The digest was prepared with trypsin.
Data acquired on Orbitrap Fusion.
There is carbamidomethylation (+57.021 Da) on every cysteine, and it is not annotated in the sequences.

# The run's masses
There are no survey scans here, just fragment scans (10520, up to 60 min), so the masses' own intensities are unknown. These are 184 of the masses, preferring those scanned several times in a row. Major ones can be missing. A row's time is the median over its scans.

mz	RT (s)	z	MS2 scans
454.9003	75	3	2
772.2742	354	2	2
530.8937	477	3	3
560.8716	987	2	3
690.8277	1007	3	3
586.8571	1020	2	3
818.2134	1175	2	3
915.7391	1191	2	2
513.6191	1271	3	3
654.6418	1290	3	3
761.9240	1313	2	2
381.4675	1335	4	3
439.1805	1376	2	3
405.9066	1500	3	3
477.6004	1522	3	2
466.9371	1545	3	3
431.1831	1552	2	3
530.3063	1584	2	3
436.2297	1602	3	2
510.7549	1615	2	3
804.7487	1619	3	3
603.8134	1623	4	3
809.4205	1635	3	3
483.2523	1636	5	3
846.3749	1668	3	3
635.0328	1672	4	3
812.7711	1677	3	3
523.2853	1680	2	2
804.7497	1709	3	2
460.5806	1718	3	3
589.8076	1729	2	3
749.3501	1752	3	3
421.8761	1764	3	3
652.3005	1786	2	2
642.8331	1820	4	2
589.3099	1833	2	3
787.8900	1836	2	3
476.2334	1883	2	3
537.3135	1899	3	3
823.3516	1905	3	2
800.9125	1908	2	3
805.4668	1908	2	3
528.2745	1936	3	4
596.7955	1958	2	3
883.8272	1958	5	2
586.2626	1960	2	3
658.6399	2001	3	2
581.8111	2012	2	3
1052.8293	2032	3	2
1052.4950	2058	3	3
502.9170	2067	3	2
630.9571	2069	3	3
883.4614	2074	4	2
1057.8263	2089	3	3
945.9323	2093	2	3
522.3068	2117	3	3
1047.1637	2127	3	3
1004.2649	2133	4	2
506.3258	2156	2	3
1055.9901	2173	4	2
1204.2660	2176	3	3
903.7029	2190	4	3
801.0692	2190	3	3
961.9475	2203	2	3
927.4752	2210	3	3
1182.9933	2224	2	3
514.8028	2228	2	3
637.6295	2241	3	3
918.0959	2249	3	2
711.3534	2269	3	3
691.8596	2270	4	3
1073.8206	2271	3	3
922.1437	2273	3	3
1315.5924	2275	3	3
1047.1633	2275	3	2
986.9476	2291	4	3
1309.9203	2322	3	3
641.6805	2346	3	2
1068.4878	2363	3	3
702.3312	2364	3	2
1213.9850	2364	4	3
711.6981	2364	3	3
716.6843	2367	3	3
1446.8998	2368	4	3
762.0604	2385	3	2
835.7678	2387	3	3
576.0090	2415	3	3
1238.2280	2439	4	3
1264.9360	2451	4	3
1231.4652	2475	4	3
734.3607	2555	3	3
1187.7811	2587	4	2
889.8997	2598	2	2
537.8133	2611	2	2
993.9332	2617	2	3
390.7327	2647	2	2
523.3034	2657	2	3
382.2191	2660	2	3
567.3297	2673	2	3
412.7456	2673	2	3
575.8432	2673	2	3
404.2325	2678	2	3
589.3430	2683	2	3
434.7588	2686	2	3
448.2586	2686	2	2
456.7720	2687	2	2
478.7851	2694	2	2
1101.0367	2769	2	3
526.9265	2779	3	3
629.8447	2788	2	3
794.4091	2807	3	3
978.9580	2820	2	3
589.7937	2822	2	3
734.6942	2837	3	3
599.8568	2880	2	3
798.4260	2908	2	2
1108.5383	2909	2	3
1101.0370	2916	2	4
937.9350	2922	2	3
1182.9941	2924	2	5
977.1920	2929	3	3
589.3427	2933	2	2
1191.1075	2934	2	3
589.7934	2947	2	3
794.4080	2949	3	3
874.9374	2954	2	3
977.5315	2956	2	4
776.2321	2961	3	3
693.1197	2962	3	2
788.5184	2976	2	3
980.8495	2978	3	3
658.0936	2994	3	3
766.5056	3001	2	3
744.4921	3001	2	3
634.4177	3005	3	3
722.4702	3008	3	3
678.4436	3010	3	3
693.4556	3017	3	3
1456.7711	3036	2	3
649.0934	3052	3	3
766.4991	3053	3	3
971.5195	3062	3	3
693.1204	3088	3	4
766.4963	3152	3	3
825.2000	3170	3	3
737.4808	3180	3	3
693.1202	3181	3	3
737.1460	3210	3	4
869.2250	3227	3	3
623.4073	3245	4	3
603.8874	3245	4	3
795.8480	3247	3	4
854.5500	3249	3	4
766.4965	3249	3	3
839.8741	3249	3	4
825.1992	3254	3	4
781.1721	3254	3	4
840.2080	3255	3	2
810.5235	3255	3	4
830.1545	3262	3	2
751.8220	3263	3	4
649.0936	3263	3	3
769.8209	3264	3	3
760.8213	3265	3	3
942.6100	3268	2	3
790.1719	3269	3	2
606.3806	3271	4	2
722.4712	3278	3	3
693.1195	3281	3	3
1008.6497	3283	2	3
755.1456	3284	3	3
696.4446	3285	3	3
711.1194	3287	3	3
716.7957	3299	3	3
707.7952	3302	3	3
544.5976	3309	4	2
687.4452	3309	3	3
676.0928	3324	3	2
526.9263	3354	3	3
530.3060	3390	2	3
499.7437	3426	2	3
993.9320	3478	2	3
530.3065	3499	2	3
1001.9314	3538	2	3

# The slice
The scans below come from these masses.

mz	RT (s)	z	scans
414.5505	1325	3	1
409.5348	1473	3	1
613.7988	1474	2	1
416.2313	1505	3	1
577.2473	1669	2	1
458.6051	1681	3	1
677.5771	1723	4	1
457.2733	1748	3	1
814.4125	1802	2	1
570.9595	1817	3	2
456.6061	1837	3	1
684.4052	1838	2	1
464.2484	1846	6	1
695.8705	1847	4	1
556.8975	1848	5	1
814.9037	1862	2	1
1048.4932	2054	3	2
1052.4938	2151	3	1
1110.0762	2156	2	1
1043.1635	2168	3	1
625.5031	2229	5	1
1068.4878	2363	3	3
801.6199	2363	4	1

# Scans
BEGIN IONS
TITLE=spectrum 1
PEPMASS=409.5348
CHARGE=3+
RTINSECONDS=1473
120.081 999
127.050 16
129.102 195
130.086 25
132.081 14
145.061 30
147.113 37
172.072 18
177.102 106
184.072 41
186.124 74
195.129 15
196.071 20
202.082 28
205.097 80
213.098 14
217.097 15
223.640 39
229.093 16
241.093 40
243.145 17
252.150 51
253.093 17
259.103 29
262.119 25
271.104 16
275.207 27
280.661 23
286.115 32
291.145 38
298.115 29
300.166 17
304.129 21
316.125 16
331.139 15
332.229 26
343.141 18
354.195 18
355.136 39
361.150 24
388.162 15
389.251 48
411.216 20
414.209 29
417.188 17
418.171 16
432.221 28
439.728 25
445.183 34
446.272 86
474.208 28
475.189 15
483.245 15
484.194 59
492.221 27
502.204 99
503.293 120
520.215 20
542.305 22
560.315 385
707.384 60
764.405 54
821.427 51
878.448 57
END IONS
Interpreted peaks: 147.113 is y1, 275.207 is y2, 332.229 is y3, 389.251 is y4, 195.129 is y4 2+, 446.272 is y5, 223.640 is y5 2+, 503.293 is y6, 252.150 is y6 2+, 560.315 is y7, 280.661 is y7 2+, 707.384 is y8, 354.195 is y8 2+, 764.405 is y9, 821.427 is y10, 411.216 is y10 2+, 878.448 is y11, 439.728 is y11 2+, 483.245 is y12 2+, 205.097 is b2, 262.119 is b3, 520.215 is b7, 129.102 is y1-H2O, 130.086 is y1-NH3, 331.139 is b4-H2O, 388.162 is b5-H2O, 445.183 is b6-H2O, 502.204 is b7-H2O, 177.102 is a2, 492.221 is a7, 127.050 is internal-GS-H2O, 145.061 is internal-GS, 172.072 is internal-GGG, 184.072 is internal-GGS-H2O, 186.124 is internal-GK, 202.082 is internal-GGS, 229.093 is internal-GGGG, 243.145 is internal-GGK, 259.103 is internal-GGSG, 300.166 is internal-GGGK, 120.081 is immonium F
Proposed peptide: FGGSGGGFGGGGGKK
Chance of being right: 0.99

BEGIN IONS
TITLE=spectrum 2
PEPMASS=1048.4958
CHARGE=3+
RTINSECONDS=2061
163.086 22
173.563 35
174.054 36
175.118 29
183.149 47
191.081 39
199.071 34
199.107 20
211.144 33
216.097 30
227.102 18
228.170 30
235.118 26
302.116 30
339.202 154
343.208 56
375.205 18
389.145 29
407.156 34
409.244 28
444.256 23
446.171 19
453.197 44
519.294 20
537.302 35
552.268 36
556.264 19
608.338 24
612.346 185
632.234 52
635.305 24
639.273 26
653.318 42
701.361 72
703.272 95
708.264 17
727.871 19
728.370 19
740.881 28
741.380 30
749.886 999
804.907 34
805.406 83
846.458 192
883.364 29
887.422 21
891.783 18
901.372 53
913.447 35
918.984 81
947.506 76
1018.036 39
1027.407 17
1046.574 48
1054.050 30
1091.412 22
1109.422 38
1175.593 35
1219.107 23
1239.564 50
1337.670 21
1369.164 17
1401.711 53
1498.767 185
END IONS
Interpreted peaks: 175.118 is y1, 343.208 is y3, 444.256 is y4, 612.346 is y6, 375.205 is y7 2+, 846.458 is y8, 947.506 is y9, 1046.574 is y10, 1401.711 is y13, 701.361 is y13 2+, 1498.767 is y14, 749.886 is y14 2+, 918.984 is y17 2+, 1018.036 is y19 2+, 1369.164 is y27 2+, 407.156 is b3, 708.264 is b6, 1109.422 is b11, 740.881 is y14-H2O 2+, 741.380 is y14-NH3 2+, 804.907 is y15-H2O 2+, 805.406 is y15-NH3 2+, 199.071 is b2-H2O, 389.145 is b3-H2O, 1091.412 is b11-H2O, 183.149 is internal-PL-CO, 199.107 is internal-PT, 211.144 is internal-PL, 227.102 is internal-PE, 235.118 is internal-PH, 302.116 is internal-PGM(+15.99), 339.202 is internal-PLQ, 409.244 is internal-PTPL, 446.171 is internal-PGM(+15.99)GS, 453.197 is internal-PPEE, 537.302 is internal-PTPLQ, 552.268 is internal-PPEEV, 556.264 is internal-PEEVT, 653.318 is internal-PPEEVT
Proposed peptide: ESW(+3.99)PGM(+15.99)GSGEAPTPLQPPEEVTPHPATPAR
Chance of being right: 0.30
Other contenders: ESW(+3.99)P(+15.99)GMGSGEAPTPLQPPEEVTPHPATPAR - 0.10
The site of the modification is ambiguous.

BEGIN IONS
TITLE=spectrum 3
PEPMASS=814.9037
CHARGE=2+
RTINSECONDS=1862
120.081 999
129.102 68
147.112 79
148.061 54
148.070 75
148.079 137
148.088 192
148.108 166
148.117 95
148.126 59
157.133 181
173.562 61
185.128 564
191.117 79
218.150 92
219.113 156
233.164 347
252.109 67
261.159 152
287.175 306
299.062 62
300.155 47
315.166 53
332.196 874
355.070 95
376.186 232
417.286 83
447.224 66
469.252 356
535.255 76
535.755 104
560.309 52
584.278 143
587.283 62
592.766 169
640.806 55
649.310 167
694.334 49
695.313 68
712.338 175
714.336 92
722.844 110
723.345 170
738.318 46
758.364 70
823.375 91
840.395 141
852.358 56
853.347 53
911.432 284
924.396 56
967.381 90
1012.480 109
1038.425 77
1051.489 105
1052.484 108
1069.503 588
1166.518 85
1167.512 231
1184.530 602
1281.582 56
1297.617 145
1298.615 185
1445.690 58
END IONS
Interpreted peaks: 147.112 is y1, 218.150 is y2, 469.252 is y4, 584.278 is y5, 712.338 is y6, 840.395 is y7, 911.432 is y8, 1012.480 is y9, 1069.503 is y10, 535.255 is y10 2+, 1184.530 is y11, 592.766 is y11 2+, 722.844 is y13 2+, 758.364 is y14 2+, 185.128 is b2, 332.196 is b3, 560.309 is b5, 1297.617 is b12, 649.310 is b12 2+, 129.102 is y1-H2O, 315.166 is y3-NH3, 695.313 is y6-NH3, 823.375 is y7-NH3, 1051.489 is y10-H2O, 1052.484 is y10-NH3, 1166.518 is y11-H2O, 1167.512 is y11-NH3, 714.336 is y13-NH3 2+, 157.133 is a2, 191.117 is internal-AF-CO, 219.113 is internal-AF, 233.164 is internal-FL-CO, 252.109 is internal-HN, 261.159 is internal-FL, 376.186 is internal-FLN(+0.98), 447.224 is internal-AFLN(+0.98), 120.081 is immonium F, 723.345 is y13 2+ 13C, 1298.615 is b12 13C
Proposed peptide: LAFLN(+0.98)GTAQQDHNAK
Chance of being right: 0.99

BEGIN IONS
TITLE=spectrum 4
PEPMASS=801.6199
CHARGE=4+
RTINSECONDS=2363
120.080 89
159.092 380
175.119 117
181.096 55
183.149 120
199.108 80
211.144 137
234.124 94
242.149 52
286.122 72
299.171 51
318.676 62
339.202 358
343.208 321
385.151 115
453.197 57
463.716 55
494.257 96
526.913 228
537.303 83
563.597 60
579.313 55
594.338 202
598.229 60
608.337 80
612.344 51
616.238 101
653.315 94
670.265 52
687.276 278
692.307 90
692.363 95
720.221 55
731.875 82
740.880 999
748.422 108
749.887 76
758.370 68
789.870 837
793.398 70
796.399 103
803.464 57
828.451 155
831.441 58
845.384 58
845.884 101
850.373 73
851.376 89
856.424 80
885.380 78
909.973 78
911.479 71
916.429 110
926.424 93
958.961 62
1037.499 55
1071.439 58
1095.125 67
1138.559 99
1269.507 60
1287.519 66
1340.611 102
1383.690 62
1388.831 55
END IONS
Interpreted peaks: 175.119 is y1, 343.208 is y3, 692.307 is y6, 926.424 is y8, 463.716 is y8 2+, 789.870 is y14 2+, 526.913 is y14 3+, 958.961 is y17 2+, 1287.519 is b13, 1340.611 is b26 2+, 594.338 is y6-H3PO4, 828.451 is y8-H3PO4, 579.313 is y11-H3PO4 2+, 1383.690 is y13-H3PO4, 692.363 is y13-H3PO4 2+, 740.880 is y14-H3PO4 2+, 845.384 is y15-NH3 2+, 909.973 is y17-H3PO4 2+, 385.151 is b3-H2O, 670.265 is b6-H2O, 1071.439 is b11-H2O, 1269.507 is b13-H2O, 181.096 is internal-PT-H2O, 183.149 is internal-PL-CO, 199.108 is internal-PT, 211.144 is internal-PL, 242.149 is internal-LQ, 286.122 is internal-PGM, 339.202 is internal-PLQ, 453.197 is internal-PPEE, 537.303 is internal-PTPLQ, 653.315 is internal-PPEEVT, 159.092 is immonium W, 845.884 is y15-NH3 2+ 13C
Proposed peptide: ESWPGMGSGEAPTPLQPPEEVTPHPAT(+79.97)PAR
Chance of being right: 0.85

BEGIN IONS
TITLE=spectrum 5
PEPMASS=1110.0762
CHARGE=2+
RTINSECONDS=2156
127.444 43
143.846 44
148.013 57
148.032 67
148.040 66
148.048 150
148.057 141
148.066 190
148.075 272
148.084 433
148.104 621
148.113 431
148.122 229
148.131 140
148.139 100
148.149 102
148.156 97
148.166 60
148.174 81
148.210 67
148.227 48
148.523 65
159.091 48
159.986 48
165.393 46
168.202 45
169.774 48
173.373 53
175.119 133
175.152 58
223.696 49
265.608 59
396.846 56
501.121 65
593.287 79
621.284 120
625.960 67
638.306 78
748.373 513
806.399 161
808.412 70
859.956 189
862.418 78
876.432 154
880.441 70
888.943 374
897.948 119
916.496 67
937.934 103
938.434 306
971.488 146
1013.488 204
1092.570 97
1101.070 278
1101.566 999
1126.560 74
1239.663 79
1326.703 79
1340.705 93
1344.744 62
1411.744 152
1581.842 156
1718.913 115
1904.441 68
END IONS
Interpreted peaks: 175.119 is y1, 748.373 is y6, 876.432 is y7, 1013.488 is y8, 1239.663 is y10, 1340.705 is y11, 1411.744 is y12, 1581.842 is y14, 1718.913 is y15, 859.956 is y15 2+, 916.496 is y16 2+, 638.306 is b6, 808.412 is b8, 621.284 is b6-NH3, 862.418 is b9-NH3, 1326.703 is b13-NH3, 1101.070 is parent-H2O 2+, 1101.566 is parent-NH3 2+
Proposed peptide: QGAMLHGLATLLHQPAYNQR
Chance of being right: 0.99

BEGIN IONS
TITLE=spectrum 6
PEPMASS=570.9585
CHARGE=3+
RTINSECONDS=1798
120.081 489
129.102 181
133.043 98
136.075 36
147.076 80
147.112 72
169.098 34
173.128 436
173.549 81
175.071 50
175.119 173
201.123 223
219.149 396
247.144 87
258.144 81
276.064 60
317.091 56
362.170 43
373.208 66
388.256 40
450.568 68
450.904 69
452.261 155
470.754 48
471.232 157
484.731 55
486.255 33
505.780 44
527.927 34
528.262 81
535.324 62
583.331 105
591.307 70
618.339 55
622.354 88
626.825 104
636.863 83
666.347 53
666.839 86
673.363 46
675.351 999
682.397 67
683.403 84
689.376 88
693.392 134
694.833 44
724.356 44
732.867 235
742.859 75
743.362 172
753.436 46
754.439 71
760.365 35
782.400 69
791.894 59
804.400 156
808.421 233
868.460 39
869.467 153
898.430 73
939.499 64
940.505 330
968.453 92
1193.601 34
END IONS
Interpreted peaks: 175.119 is y1, 452.261 is y7 2+, 591.307 is y9 2+, 626.825 is y10 2+, 675.351 is y11 2+, 450.568 is y11 3+, 732.867 is y12 2+, 782.400 is y13 2+, 247.144 is b2, 362.170 is b3, 666.347 is y11-H2O 2+, 666.839 is y11-NH3 2+, 724.356 is y12-NH3 2+, 760.365 is b13-NH3 2+, 219.149 is a2, 169.098 is internal-PA, 258.144 is internal-KE, 120.081 is immonium F, 136.075 is immonium Y, 450.904 is y11 3+ 13C
Proposed peptide: FVDPAYDKEFPARR
Chance of being right: 0.99

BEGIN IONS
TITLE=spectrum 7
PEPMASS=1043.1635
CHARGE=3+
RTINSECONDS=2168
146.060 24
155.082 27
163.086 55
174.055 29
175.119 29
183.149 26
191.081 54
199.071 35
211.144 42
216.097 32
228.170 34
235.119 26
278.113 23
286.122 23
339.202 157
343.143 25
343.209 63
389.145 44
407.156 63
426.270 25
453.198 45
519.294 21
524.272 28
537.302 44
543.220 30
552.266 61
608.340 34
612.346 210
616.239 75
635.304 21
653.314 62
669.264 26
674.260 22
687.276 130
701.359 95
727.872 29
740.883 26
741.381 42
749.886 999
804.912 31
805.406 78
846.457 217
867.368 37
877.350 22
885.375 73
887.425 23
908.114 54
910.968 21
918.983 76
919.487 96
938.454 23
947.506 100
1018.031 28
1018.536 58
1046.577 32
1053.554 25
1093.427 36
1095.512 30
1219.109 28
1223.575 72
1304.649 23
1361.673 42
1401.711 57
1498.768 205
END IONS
Interpreted peaks: 175.119 is y1, 343.209 is y3, 612.346 is y6, 846.457 is y8, 947.506 is y9, 1046.577 is y10, 1304.649 is y12, 1401.711 is y13, 701.359 is y13 2+, 1498.768 is y14, 749.886 is y14 2+, 918.983 is y17 2+, 1018.031 is y19 2+, 1053.554 is y20 2+, 407.156 is b3, 1093.427 is b11, 740.883 is y14-H2O 2+, 804.912 is y15-H2O 2+, 805.406 is y15-NH3 2+, 199.071 is b2-H2O, 389.145 is b3-H2O, 543.220 is b5-H2O, 674.260 is b6-H2O, 155.082 is internal-PG, 183.149 is internal-PL-CO, 211.144 is internal-PL, 235.119 is internal-PH, 278.113 is internal-SW(+3.99), 286.122 is internal-PGM, 339.202 is internal-PLQ, 343.143 is internal-PGMG, 453.198 is internal-PPEE, 537.302 is internal-PTPLQ, 552.266 is internal-PPEEV, 653.314 is internal-PPEEVT, 741.381 is y14-H2O 2+ 13C, 919.487 is y17 2+ 13C, 1018.536 is y19 2+ 13C
Proposed peptide: ESW(+3.99)PGMGSGEAPTPLQPPEEVTPHPATPAR
Chance of being right: 0.40

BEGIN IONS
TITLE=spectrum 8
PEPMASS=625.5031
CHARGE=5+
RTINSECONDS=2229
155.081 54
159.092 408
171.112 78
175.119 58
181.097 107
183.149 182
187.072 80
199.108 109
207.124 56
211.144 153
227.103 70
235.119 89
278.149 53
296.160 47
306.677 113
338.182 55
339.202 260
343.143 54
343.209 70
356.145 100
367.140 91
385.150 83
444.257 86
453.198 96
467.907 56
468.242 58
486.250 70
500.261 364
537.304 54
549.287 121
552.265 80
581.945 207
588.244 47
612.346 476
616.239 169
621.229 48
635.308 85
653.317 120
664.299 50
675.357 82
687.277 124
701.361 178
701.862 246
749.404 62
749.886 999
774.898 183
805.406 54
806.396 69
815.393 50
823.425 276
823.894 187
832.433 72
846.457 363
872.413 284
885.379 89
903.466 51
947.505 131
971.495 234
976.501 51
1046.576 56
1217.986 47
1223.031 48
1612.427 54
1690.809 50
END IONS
Compared with scan 4, this peptide measures about 79.97 Da lighter. Shared peaks include that scan's y1 and y3. Moved by the same mass, divided by the ion's charge: scan 4's y6 to 612.346, y8 to 846.457, y14 2+ to 749.886, y14 3+ to 500.261.
Interpreted peaks: 175.119 is y1, 343.209 is y3, 444.257 is y4, 612.346 is y6, 306.677 is y6 2+, 749.404 is y7, 846.457 is y8, 947.505 is y9, 1046.576 is y10, 701.361 is y13 2+, 467.907 is y13 3+, 749.886 is y14 2+, 500.261 is y14 3+, 805.406 is y15-NH3 2+, 385.150 is b3-H2O, 155.081 is internal-PG, 171.112 is internal-PT-CO, 181.097 is internal-PT-H2O, 183.149 is internal-PL-CO, 187.072 is internal-GE, 199.108 is internal-PT, 207.124 is internal-PH-CO, 211.144 is internal-PL, 227.103 is internal-PE, 235.119 is internal-PH, 278.149 is internal-PTP-H2O, 296.160 is internal-PTP, 339.202 is internal-PLQ, 343.143 is internal-PGMG, 356.145 is internal-PEE, 453.198 is internal-PPEE, 537.304 is internal-PTPLQ, 552.265 is internal-PPEEV, 653.317 is internal-PPEEVT, 159.092 is immonium W, 468.242 is y13 3+ 13C, 701.862 is y13 2+ 13C
Proposed peptide: ESWPGMGSGEAPTPLQPPEEVTPHPATPAR
Chance of being right: 0.90

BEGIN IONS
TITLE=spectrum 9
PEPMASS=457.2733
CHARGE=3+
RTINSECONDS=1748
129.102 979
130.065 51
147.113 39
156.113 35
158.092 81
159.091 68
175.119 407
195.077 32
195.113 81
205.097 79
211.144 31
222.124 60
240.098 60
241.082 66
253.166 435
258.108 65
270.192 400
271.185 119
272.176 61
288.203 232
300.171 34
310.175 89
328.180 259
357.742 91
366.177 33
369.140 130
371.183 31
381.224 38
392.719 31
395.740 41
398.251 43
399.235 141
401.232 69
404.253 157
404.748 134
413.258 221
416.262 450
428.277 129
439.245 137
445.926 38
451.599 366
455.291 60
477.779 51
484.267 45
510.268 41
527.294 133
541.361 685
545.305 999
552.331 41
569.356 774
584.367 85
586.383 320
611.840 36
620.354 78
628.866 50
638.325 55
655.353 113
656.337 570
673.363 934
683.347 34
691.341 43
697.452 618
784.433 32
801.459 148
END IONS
Interpreted peaks: 175.119 is y1, 288.203 is y2, 416.262 is y3, 545.305 is y4, 673.363 is y5, 801.459 is y6, 401.232 is y6 2+, 628.866 is y9 2+, 270.192 is b2, 569.356 is b4, 697.452 is b5, 413.258 is b6 2+, 477.779 is b7 2+, 158.092 is y1-NH3, 398.251 is y3-H2O, 399.235 is y3-NH3, 527.294 is y4-H2O, 655.353 is y5-H2O, 656.337 is y5-NH3, 328.180 is y5-H2O 2+, 784.433 is y6-NH3, 392.719 is y6-NH3 2+, 620.354 is y9-NH3 2+, 253.166 is b2-NH3, 439.245 is b3-NH3, 552.331 is b4-NH3, 404.253 is b6-H2O 2+, 404.748 is b6-NH3 2+, 428.277 is a3, 541.361 is a4, 451.599 is parent-NH3 3+, 240.098 is internal-QE-H2O, 258.108 is internal-QE, 272.176 is internal-WL-CO, 300.171 is internal-WL, 584.367 is internal-RWLK, 159.091 is immonium W
Proposed peptide: LRWLKQEQLR
Chance of being right: 0.99

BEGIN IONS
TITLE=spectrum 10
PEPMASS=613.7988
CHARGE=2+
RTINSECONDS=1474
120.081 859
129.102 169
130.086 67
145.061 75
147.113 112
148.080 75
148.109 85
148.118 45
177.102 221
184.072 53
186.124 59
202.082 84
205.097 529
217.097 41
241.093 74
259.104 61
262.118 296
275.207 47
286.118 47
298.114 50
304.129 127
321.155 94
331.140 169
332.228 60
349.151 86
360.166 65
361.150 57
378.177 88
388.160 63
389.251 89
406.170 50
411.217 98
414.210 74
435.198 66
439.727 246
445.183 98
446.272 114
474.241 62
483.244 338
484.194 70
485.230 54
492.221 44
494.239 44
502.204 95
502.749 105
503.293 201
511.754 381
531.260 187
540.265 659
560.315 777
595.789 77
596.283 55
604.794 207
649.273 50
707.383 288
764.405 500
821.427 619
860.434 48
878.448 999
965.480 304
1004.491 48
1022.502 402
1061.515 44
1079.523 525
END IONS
The same neutral mass as scan 1, at another charge and at about the same time. The peaks in common include scan 1's y7, y8, y9, y10, y10 2+, y11, y11 2+ and y12 2+.
Interpreted peaks: 147.113 is y1, 275.207 is y2, 332.228 is y3, 389.251 is y4, 446.272 is y5, 503.293 is y6, 560.315 is y7, 707.383 is y8, 764.405 is y9, 821.427 is y10, 411.217 is y10 2+, 878.448 is y11, 439.727 is y11 2+, 965.480 is y12, 483.244 is y12 2+, 1022.502 is y13, 511.754 is y13 2+, 1079.523 is y14, 540.265 is y14 2+, 205.097 is b2, 262.118 is b3, 349.151 is b4, 406.170 is b5, 129.102 is y1-H2O, 130.086 is y1-NH3, 474.241 is y12-H2O 2+, 1004.491 is y13-H2O, 502.749 is y13-H2O 2+, 1061.515 is y14-H2O, 531.260 is y14-H2O 2+, 331.140 is b4-H2O, 388.160 is b5-H2O, 445.183 is b6-H2O, 502.204 is b7-H2O, 649.273 is b8-H2O, 177.102 is a2, 321.155 is a4, 378.177 is a5, 604.794 is parent-H2O 2+, 145.061 is internal-GS, 184.072 is internal-GGS-H2O, 186.124 is internal-GK, 202.082 is internal-GGS, 259.104 is internal-GGSG, 120.081 is immonium F
Proposed peptide: FGGSGGGFGGGGGKK
Chance of being right: 0.99

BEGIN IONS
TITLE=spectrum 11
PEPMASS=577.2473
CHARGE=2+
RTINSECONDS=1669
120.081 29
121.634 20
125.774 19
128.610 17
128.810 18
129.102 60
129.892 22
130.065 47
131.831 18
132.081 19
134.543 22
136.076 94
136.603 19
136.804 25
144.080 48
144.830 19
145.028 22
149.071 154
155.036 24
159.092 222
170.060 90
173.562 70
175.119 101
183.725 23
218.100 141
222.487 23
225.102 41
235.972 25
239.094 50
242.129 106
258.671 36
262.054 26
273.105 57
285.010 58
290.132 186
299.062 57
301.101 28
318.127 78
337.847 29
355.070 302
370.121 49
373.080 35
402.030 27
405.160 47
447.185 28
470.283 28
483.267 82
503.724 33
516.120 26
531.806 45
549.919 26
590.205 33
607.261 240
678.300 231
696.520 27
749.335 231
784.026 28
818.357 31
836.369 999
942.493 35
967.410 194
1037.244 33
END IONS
Interpreted peaks: 175.119 is y1, 607.261 is y6, 678.300 is y7, 749.335 is y8, 836.369 is y9, 967.410 is y10, 318.127 is b2, 405.160 is b3, 818.357 is y9-H2O, 290.132 is a2, 159.092 is immonium W
Proposed peptide: WMSAAGSCGAR
Chance of being right: 0.99

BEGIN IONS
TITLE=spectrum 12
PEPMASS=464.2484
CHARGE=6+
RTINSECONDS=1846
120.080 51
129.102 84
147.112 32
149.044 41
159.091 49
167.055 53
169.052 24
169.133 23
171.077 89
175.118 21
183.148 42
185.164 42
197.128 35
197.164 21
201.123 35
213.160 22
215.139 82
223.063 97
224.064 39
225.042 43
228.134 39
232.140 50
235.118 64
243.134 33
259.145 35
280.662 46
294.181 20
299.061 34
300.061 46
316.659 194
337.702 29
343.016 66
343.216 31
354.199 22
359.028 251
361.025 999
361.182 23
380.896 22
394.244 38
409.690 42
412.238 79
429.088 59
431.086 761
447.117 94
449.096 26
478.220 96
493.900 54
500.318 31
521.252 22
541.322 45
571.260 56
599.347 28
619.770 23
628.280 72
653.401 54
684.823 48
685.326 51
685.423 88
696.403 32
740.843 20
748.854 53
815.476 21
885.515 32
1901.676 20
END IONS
Interpreted peaks: 175.118 is y1, 232.140 is y2, 361.182 is y3, 259.145 is y4 2+, 316.659 is y5 2+, 409.690 is y7 2+, 478.220 is y8 2+, 571.260 is y9 2+, 628.280 is y10 2+, 684.823 is y11 2+, 748.854 is y12 2+, 619.770 is y10-NH3 2+, 354.199 is b3-NH3, 159.091 is immonium W, 685.326 is y11 2+ 13C
Proposed peptide: KLEPHEKPLLVQLNWHADDREGR
Chance of being right: 0.99

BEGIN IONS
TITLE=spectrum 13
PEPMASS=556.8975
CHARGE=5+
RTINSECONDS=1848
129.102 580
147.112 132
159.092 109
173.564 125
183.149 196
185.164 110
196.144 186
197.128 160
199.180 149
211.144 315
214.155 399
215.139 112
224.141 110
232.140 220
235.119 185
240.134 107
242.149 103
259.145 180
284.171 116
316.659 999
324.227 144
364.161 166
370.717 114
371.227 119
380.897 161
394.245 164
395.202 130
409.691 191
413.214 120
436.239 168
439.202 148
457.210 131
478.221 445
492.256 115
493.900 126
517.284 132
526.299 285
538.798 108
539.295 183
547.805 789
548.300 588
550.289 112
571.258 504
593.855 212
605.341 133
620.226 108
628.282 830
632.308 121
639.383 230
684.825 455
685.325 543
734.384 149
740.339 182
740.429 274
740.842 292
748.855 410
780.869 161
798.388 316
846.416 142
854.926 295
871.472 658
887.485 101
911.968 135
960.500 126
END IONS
Same neutral mass as scan 12, in a different charge state and at about the same time. The peaks in common include that scan's y4 2+, y5 2+, y7 2+, y8 2+, y9 2+, y10 2+, y11 2+ and y12 2+.
Interpreted peaks: 232.140 is y2, 517.284 is y4, 259.145 is y4 2+, 632.308 is y5, 316.659 is y5 2+, 409.691 is y7 2+, 478.221 is y8 2+, 571.258 is y9 2+, 628.282 is y10 2+, 684.825 is y11 2+, 748.855 is y12 2+, 798.388 is y13 2+, 854.926 is y14 2+, 371.227 is b3, 605.341 is b5, 734.384 is b6, 740.339 is y12-NH3 2+, 846.416 is y14-NH3 2+, 324.227 is internal-PLL, 364.161 is internal-EPH, 395.202 is internal-HEK, 492.256 is internal-PHEK, 159.092 is immonium W, 685.325 is y11 2+ 13C, 740.842 is y12-NH3 2+ 13C
Proposed peptide: KLEPHEKPLLVQLNWHADDREGR
Chance of being right: 0.99
Apparently also in the isolation window: QIMTIIEHK/2 at m/z 556.81, with 147.112 is y1, 242.149 is b2, 284.171 is y2, 413.214 is y3, 526.299 is y4, 639.383 is y5, 740.429 is y6, 871.472 is y7

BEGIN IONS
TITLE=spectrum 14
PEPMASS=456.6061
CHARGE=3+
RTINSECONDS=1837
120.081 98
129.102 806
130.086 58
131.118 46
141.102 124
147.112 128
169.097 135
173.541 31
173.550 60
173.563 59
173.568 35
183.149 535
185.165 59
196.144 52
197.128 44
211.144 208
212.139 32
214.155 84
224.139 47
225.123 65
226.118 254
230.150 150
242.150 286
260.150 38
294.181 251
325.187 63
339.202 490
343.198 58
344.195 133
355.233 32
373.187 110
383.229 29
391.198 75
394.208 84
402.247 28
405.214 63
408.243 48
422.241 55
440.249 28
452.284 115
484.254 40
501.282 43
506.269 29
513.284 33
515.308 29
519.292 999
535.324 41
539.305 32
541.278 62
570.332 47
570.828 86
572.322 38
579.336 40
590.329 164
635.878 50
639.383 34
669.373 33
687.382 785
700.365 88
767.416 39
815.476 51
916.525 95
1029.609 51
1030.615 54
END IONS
Interpreted peaks: 147.112 is y1, 294.181 is y2, 422.241 is y3, 519.292 is y4, 260.150 is y4 2+, 590.329 is y5, 687.382 is y6, 344.195 is y6 2+, 815.476 is y7, 408.243 is y7 2+, 916.525 is y8, 1029.609 is y9, 515.308 is y9 2+, 579.336 is y10 2+, 635.878 is y11 2+, 211.144 is b2, 339.202 is b3, 452.284 is b4, 129.102 is y1-H2O, 130.086 is y1-NH3, 405.214 is y3-NH3, 501.282 is y4-H2O, 570.332 is y10-H2O 2+, 570.828 is y10-NH3 2+, 535.324 is b5-H2O, 183.149 is a2, 141.102 is internal-PA-CO, 169.097 is internal-PA, 212.139 is internal-TK-H2O, 214.155 is internal-LQ-CO, 226.118 is internal-PQ, 230.150 is internal-TK, 242.150 is internal-LQ, 325.187 is internal-QLT-H2O, 343.198 is internal-QLT, 355.233 is internal-LQL, 373.187 is internal-PQF, 394.208 is internal-PAPQ, 541.278 is internal-PAPQF, 120.081 is immonium F, 1030.615 is y9 13C
Proposed peptide: PLQLTKPAPQFK
Chance of being right: 0.99

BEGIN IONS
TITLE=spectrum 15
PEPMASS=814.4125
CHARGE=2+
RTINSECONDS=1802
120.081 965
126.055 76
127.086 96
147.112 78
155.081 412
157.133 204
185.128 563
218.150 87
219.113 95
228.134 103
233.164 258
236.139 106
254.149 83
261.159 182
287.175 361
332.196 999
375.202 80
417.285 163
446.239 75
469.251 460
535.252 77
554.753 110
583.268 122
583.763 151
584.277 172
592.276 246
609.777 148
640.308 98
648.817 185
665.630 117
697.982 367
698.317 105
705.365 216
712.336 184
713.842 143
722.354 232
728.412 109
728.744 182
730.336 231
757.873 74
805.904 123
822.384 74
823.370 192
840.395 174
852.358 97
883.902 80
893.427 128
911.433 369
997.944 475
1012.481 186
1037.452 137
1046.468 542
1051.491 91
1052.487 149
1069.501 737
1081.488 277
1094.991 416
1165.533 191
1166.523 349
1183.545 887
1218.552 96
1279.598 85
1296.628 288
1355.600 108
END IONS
Compared with scan 3, this peptide measures about 0.98 Da lighter. The peaks in common include scan 3's y4, y5, y6, y7, y8, y9, y10 and y10 2+. Shifted by that mass, divided by the ion's charge: scan 3's b12 to 1296.628, b12 2+ to 648.817, y11 to 1183.545, y11 2+ to 592.276, y13 2+ to 722.354.
Interpreted peaks: 147.112 is y1, 218.150 is y2, 469.251 is y4, 584.277 is y5, 712.336 is y6, 840.395 is y7, 911.433 is y8, 1012.481 is y9, 1069.501 is y10, 535.252 is y10 2+, 1183.545 is y11, 592.276 is y11 2+, 722.354 is y13 2+, 757.873 is y14 2+, 185.128 is b2, 332.196 is b3, 1296.628 is b12, 648.817 is b12 2+, 822.384 is y7-H2O, 823.370 is y7-NH3, 893.427 is y8-H2O, 1051.491 is y10-H2O, 1165.533 is y11-H2O, 1166.523 is y11-NH3, 583.268 is y11-H2O 2+, 583.763 is y11-NH3 2+, 713.842 is y13-NH3 2+, 1279.598 is b12-NH3, 640.308 is b12-NH3 2+, 157.133 is a2, 805.904 is parent-NH3 2+, 219.113 is internal-AF, 228.134 is internal-LN, 233.164 is internal-FL-CO, 261.159 is internal-FL, 375.202 is internal-FLN, 446.239 is internal-AFLN, 120.081 is immonium F
Proposed peptide: LAFLNGTAQQDHNAK
Chance of being right: 0.99
Apparently also in the isolation window: GPVPPPMHHHHHGMGMPYGGVGR/3 at m/z 814.72, with 155.081 is b2, 254.149 is b3, 705.365 is y7, 1081.488 is y11, 1218.552 is y12, 1355.600 is y13

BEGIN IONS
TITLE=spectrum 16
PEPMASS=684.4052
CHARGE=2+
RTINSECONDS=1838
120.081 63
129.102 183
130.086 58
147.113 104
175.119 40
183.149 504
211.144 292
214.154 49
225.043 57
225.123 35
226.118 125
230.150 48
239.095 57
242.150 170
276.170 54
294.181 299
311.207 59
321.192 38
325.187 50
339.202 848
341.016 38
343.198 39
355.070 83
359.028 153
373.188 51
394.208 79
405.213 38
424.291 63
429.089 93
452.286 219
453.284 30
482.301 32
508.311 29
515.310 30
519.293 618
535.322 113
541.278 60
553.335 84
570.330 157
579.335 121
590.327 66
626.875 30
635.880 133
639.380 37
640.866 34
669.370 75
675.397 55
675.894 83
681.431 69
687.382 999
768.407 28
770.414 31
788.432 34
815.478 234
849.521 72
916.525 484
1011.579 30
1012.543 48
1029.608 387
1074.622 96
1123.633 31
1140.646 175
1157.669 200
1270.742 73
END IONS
The same neutral mass as scan 14, at another charge and at about the same time. Recurring here: that scan's y5, y6, y7, y8, y9, y9 2+, y10 2+ and y11 2+.
Interpreted peaks: 147.113 is y1, 294.181 is y2, 519.293 is y4, 590.327 is y5, 687.382 is y6, 815.478 is y7, 916.525 is y8, 1029.608 is y9, 515.310 is y9 2+, 1157.669 is y10, 579.335 is y10 2+, 1270.742 is y11, 635.880 is y11 2+, 211.144 is b2, 339.202 is b3, 452.286 is b4, 553.335 is b5, 681.431 is b6, 849.521 is b8, 1074.622 is b10, 129.102 is y1-H2O, 130.086 is y1-NH3, 276.170 is y2-H2O, 405.213 is y3-NH3, 1140.646 is y10-NH3, 570.330 is y10-H2O 2+, 626.875 is y11-H2O 2+, 321.192 is b3-H2O, 535.322 is b5-H2O, 183.149 is a2, 311.207 is a3, 424.291 is a4, 675.397 is parent-H2O 2+, 675.894 is parent-NH3 2+, 214.154 is internal-LQ-CO, 226.118 is internal-PQ, 230.150 is internal-TK, 242.150 is internal-LQ, 325.187 is internal-QLT-H2O, 343.198 is internal-QLT, 373.188 is internal-PQF, 394.208 is internal-PAPQ, 541.278 is internal-PAPQF, 120.081 is immonium F
Proposed peptide: PLQLTKPAPQFK
Chance of being right: 0.99

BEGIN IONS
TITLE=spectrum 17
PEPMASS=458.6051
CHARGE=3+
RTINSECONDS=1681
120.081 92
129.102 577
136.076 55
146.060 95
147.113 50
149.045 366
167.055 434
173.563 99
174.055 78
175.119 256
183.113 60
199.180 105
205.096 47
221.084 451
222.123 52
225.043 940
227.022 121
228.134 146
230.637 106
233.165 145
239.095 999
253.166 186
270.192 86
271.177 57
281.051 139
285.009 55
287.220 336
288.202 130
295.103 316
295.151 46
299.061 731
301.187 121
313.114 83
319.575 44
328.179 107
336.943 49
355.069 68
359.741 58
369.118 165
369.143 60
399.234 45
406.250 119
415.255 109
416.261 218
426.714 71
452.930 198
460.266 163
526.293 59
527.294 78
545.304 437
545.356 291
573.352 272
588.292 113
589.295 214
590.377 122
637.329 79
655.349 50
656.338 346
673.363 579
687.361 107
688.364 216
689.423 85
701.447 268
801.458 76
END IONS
Relative to scan 9, the neutral mass is about 4.00 Da heavier. Shared peaks include scan 9's b2, y1, y2, y3, y4, y5 and y6. Moved by the same mass, divided by the ion's charge: that scan's b4 to 573.352, b5 to 701.447, b6 2+ to 415.255.
Interpreted peaks: 175.119 is y1, 288.202 is y2, 416.261 is y3, 545.304 is y4, 673.363 is y5, 801.458 is y6, 270.192 is b2, 460.266 is b3, 230.637 is b3 2+, 573.352 is b4, 701.447 is b5, 415.255 is b6 2+, 271.177 is y2-NH3, 399.234 is y3-NH3, 527.294 is y4-H2O, 655.349 is y5-H2O, 656.338 is y5-NH3, 328.179 is y5-H2O 2+, 253.166 is b2-NH3, 222.123 is b3-NH3 2+, 406.250 is b6-H2O 2+, 545.356 is a4, 452.930 is parent-NH3 3+
Proposed peptide: LRW(+3.99)LKQEQLR
Chance of being right: 0.90

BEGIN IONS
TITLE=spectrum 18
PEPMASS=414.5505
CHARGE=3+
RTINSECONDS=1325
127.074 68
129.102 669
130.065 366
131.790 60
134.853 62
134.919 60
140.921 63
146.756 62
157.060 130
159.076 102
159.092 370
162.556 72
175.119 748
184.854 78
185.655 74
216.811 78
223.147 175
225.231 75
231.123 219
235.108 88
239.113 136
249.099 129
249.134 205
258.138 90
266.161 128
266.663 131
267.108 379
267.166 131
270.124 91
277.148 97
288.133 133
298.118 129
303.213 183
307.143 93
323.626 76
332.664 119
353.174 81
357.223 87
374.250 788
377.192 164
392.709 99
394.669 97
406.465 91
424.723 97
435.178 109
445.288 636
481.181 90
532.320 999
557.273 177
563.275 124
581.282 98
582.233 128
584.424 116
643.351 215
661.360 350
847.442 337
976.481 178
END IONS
Interpreted peaks: 175.119 is y1, 303.213 is y2, 374.250 is y3, 445.288 is y4, 223.147 is y4 2+, 532.320 is y5, 266.663 is y5 2+, 661.360 is y6, 847.442 is y7, 976.481 is y8, 557.273 is y9 2+, 266.161 is b2, 581.282 is b4, 357.223 is y3-NH3, 643.351 is y6-H2O, 249.134 is b2-NH3, 377.192 is b3-H2O, 563.275 is b4-H2O, 159.076 is internal-SA, 239.113 is internal-HE-CO, 249.099 is internal-HE-H2O, 267.108 is internal-HE, 582.233 is internal-HEWE, 159.092 is immonium W
Proposed peptide: KHEWESAAKR
Chance of being right: 0.99

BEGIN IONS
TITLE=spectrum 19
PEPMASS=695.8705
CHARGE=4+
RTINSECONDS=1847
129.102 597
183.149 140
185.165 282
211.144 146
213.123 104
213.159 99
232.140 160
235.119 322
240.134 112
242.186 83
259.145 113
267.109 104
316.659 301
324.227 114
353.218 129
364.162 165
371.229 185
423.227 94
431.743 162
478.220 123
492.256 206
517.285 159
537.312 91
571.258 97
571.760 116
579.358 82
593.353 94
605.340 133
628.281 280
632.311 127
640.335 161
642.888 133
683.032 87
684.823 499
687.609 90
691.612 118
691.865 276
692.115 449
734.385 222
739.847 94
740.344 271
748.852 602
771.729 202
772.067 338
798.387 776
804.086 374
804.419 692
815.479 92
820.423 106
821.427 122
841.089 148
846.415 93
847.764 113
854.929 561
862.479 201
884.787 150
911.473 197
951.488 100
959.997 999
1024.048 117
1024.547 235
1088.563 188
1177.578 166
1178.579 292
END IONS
Same neutral mass as scan 13, at another charge and at about the same time. Recurring here: that scan's y5 2+, y8 2+, y9 2+, y10 2+, y11 2+, y12 2+, y13 2+ and y14 2+.
Interpreted peaks: 232.140 is y2, 517.285 is y4, 259.145 is y4 2+, 632.311 is y5, 316.659 is y5 2+, 478.220 is y8 2+, 571.258 is y9 2+, 628.281 is y10 2+, 684.823 is y11 2+, 748.852 is y12 2+, 798.387 is y13 2+, 854.929 is y14 2+, 911.473 is y15 2+, 959.997 is y16 2+, 640.335 is y16 3+, 1024.048 is y17 2+, 683.032 is y17 3+, 1088.563 is y18 2+, 771.729 is y19 3+, 804.086 is y20 3+, 884.787 is y22 3+, 242.186 is b2, 371.229 is b3, 605.340 is b5, 734.385 is b6, 862.479 is b7, 431.743 is b7 2+, 593.353 is b10 2+, 642.888 is b11 2+, 739.847 is y12-H2O 2+, 740.344 is y12-NH3 2+, 846.415 is y14-NH3 2+, 951.488 is y16-NH3 2+, 353.218 is b3-H2O, 423.227 is b7-NH3 2+, 691.612 is parent-NH3 4+, 183.149 is internal-PL-CO, 185.165 is internal-LV-CO, 211.144 is internal-PL, 213.159 is internal-LV, 235.119 is internal-PH, 267.109 is internal-HE, 324.227 is internal-PLL, 364.162 is internal-EPH, 492.256 is internal-PHEK, 571.760 is y9 2+ 13C, 691.865 is parent-NH3 4+ 13C, 692.115 is parent-NH3 4+ 13C2, 772.067 is y19 3+ 13C, 804.419 is y20 3+ 13C, 1024.547 is y17 2+ 13C
Proposed peptide: KLEPHEKPLLVQLNWHADDREGR
Chance of being right: 0.99

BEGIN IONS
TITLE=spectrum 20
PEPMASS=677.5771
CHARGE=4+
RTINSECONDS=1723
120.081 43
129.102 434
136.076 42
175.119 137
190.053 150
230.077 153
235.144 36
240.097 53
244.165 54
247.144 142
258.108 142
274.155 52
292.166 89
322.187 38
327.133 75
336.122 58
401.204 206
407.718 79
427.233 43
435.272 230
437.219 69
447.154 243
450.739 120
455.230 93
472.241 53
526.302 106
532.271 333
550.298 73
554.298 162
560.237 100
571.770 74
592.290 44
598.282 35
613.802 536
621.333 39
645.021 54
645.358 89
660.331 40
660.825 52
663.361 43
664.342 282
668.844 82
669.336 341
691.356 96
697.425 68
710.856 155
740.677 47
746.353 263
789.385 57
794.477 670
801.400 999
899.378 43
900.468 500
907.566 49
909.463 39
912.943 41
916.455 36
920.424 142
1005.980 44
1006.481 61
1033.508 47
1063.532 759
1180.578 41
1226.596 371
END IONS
Interpreted peaks: 175.119 is y1, 407.718 is y6 2+, 472.241 is y7 2+, 598.282 is y9 2+, 710.856 is y11 2+, 912.943 is y14 2+, 1005.980 is y16 2+, 746.353 is y18 3+, 230.077 is b2, 455.230 is y4-NH3, 550.298 is b5-H2O, 120.081 is immonium F, 1006.481 is y16 2+ 13C
Proposed peptide: DNLKPEGEFEQPKHDEWRPAER
Chance of being right: 0.90
Apparently also in the isolation window: KYYVHNDIFR/2 at m/z 677.85, with 292.166 is b2, 322.187 is y2, 435.272 is y3, 554.298 is b4, 664.342 is y5, 691.356 is b5, 801.400 is y6, 900.468 is y7, 920.424 is b7, 1033.508 is b8, 1063.532 is y8, 1180.578 is b9, 1226.596 is y9

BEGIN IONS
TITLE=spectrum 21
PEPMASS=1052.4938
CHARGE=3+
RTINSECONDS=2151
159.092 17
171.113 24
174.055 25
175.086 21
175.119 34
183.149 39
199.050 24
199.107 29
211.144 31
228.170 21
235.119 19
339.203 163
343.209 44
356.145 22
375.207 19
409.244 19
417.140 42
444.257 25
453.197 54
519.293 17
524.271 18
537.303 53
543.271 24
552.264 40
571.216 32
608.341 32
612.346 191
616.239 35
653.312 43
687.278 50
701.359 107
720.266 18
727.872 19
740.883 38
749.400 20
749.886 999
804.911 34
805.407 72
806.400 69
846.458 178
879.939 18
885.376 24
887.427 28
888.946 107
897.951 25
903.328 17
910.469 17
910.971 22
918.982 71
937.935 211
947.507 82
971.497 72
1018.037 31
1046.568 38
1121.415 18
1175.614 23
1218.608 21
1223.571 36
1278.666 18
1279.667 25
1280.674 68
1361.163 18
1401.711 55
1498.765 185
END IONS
Against scan 8, this peptide measures about 31.98 Da heavier. The peaks in common include scan 8's y4, y6, y7, y8, y9, y10, y13 2+ and y14 2+.
Interpreted peaks: 175.119 is y1, 343.209 is y3, 444.257 is y4, 612.346 is y6, 749.400 is y7, 375.207 is y7 2+, 846.458 is y8, 947.507 is y9, 1046.568 is y10, 1175.614 is y11, 1401.711 is y13, 701.359 is y13 2+, 1498.765 is y14, 749.886 is y14 2+, 918.982 is y17 2+, 1018.037 is y19 2+, 1218.608 is y24 2+, 1361.163 is y27 2+, 720.266 is b6, 1121.415 is b11, 740.883 is y14-H2O 2+, 804.911 is y15-H2O 2+, 805.407 is y15-NH3 2+, 910.469 is y17-NH3 2+, 417.140 is b3-H2O, 571.216 is b5-H2O, 903.328 is b9-H2O, 171.113 is internal-PT-CO, 183.149 is internal-PL-CO, 199.107 is internal-PT, 211.144 is internal-PL, 235.119 is internal-PH, 339.203 is internal-PLQ, 356.145 is internal-PEE, 409.244 is internal-PTPL, 453.197 is internal-PPEE, 537.303 is internal-PTPLQ, 552.264 is internal-PPEEV, 653.312 is internal-PPEEVT, 159.092 is immonium W, 910.971 is y17-NH3 2+ 13C
Proposed peptide: ESW(+31.99)PGMGSGEAPTPLQPPEEVTPHPATPAR
Chance of being right: 0.85

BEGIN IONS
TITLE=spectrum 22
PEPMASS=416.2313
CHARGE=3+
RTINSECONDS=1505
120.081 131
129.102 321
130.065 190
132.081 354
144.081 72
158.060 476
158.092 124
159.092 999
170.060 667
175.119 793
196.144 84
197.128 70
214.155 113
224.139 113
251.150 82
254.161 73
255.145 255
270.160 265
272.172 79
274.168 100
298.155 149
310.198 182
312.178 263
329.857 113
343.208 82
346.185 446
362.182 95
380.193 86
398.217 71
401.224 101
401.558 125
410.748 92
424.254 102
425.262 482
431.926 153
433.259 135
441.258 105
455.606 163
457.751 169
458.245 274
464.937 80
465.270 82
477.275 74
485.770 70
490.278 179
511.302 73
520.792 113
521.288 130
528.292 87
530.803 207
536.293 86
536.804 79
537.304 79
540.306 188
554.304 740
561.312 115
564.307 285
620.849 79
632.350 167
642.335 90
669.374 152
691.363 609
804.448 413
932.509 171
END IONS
Interpreted peaks: 175.119 is y1, 312.178 is y2, 425.262 is y3, 554.304 is y4, 691.363 is y5, 346.185 is y5 2+, 804.448 is y6, 932.509 is y7, 530.803 is y8 2+, 158.092 is b2 2+, 536.293 is y4-H2O, 457.751 is y7-H2O 2+, 458.245 is y7-NH3 2+, 298.155 is b2-NH3, 251.150 is internal-LH, 362.182 is internal-LHE-H2O, 380.193 is internal-LHE, 159.092 is immonium W
Proposed peptide: WKQLHELHR
Chance of being right: 0.99

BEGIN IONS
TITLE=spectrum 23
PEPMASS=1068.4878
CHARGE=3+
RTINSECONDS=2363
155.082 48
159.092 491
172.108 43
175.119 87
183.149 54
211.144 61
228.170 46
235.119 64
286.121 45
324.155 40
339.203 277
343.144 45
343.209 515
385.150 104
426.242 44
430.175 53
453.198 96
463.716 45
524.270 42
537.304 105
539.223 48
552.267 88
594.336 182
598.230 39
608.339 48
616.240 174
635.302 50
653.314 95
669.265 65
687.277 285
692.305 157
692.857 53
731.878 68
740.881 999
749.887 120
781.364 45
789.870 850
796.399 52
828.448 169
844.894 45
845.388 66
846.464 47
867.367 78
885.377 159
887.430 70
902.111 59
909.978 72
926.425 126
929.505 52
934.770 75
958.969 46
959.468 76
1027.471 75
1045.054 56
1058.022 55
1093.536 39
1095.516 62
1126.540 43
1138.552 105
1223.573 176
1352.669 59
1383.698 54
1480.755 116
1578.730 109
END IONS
Same neutral mass as scan 4, at another charge and at about the same time. Recurring here: scan 4's y1, y3, y8, y8 2+, y14 2+ and y17 2+.
Interpreted peaks: 175.119 is y1, 343.209 is y3, 172.108 is y3 2+, 926.425 is y8, 463.716 is y8 2+, 1027.471 is y9, 1126.540 is y10, 1578.730 is y14, 789.870 is y14 2+, 958.969 is y17 2+, 1058.022 is y19 2+, 1093.536 is y20 2+, 426.242 is y4-H3PO4, 594.336 is y6-H3PO4, 828.448 is y8-H3PO4, 1383.698 is y13-H3PO4, 1480.755 is y14-H3PO4, 740.881 is y14-H3PO4 2+, 844.894 is y15-H2O 2+, 845.388 is y15-NH3 2+, 909.978 is y17-H3PO4 2+, 385.150 is b3-H2O, 539.223 is b5-H2O, 155.082 is internal-PG, 183.149 is internal-PL-CO, 211.144 is internal-PL, 235.119 is internal-PH, 286.121 is internal-PGM, 324.155 is internal-PPE, 339.203 is internal-PLQ, 343.144 is internal-PGMG, 430.175 is internal-PGMGS, 453.198 is internal-PPEE, 537.304 is internal-PTPLQ, 552.267 is internal-PPEEV, 653.314 is internal-PPEEVT, 159.092 is immonium W, 959.468 is y17 2+ 13C
Proposed peptide: ESWPGMGSGEAPTPLQPPEEVTPHPAT(+79.97)PAR
Chance of being right: 0.90

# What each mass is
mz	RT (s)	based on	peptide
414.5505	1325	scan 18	KHEWESAAKR
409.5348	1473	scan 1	FGGSGGGFGGGGGKK
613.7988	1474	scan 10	FGGSGGGFGGGGGKK
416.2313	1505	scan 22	WKQLHELHR
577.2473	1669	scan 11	WMSAAGSCGAR
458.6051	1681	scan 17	LRW(+3.99)LKQEQLR
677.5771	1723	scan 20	DNLKPEGEFEQPKHDEWRPAER
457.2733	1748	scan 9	LRWLKQEQLR
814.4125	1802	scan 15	LAFLNGTAQQDHNAK
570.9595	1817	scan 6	FVDPAYDKEFPARR
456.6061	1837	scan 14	PLQLTKPAPQFK
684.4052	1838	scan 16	PLQLTKPAPQFK
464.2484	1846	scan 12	KLEPHEKPLLVQLNWHADDREGR
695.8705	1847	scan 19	KLEPHEKPLLVQLNWHADDREGR
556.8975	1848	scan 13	KLEPHEKPLLVQLNWHADDREGR
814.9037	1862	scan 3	LAFLN(+0.98)GTAQQDHNAK
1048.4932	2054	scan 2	ESW(+3.99)PGM(+15.99)GSGEAPTPLQPPEEVTPHPATPAR (only a guess)
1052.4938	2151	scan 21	ESW(+31.99)PGMGSGEAPTPLQPPEEVTPHPATPAR
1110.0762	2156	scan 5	QGAMLHGLATLLHQPAYNQR
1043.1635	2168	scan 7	ESW(+3.99)PGMGSGEAPTPLQPPEEVTPHPATPAR (only a guess)
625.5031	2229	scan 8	ESWPGMGSGEAPTPLQPPEEVTPHPATPAR
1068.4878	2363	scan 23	ESWPGMGSGEAPTPLQPPEEVTPHPAT(+79.97)PAR
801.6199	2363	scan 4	ESWPGMGSGEAPTPLQPPEEVTPHPAT(+79.97)PAR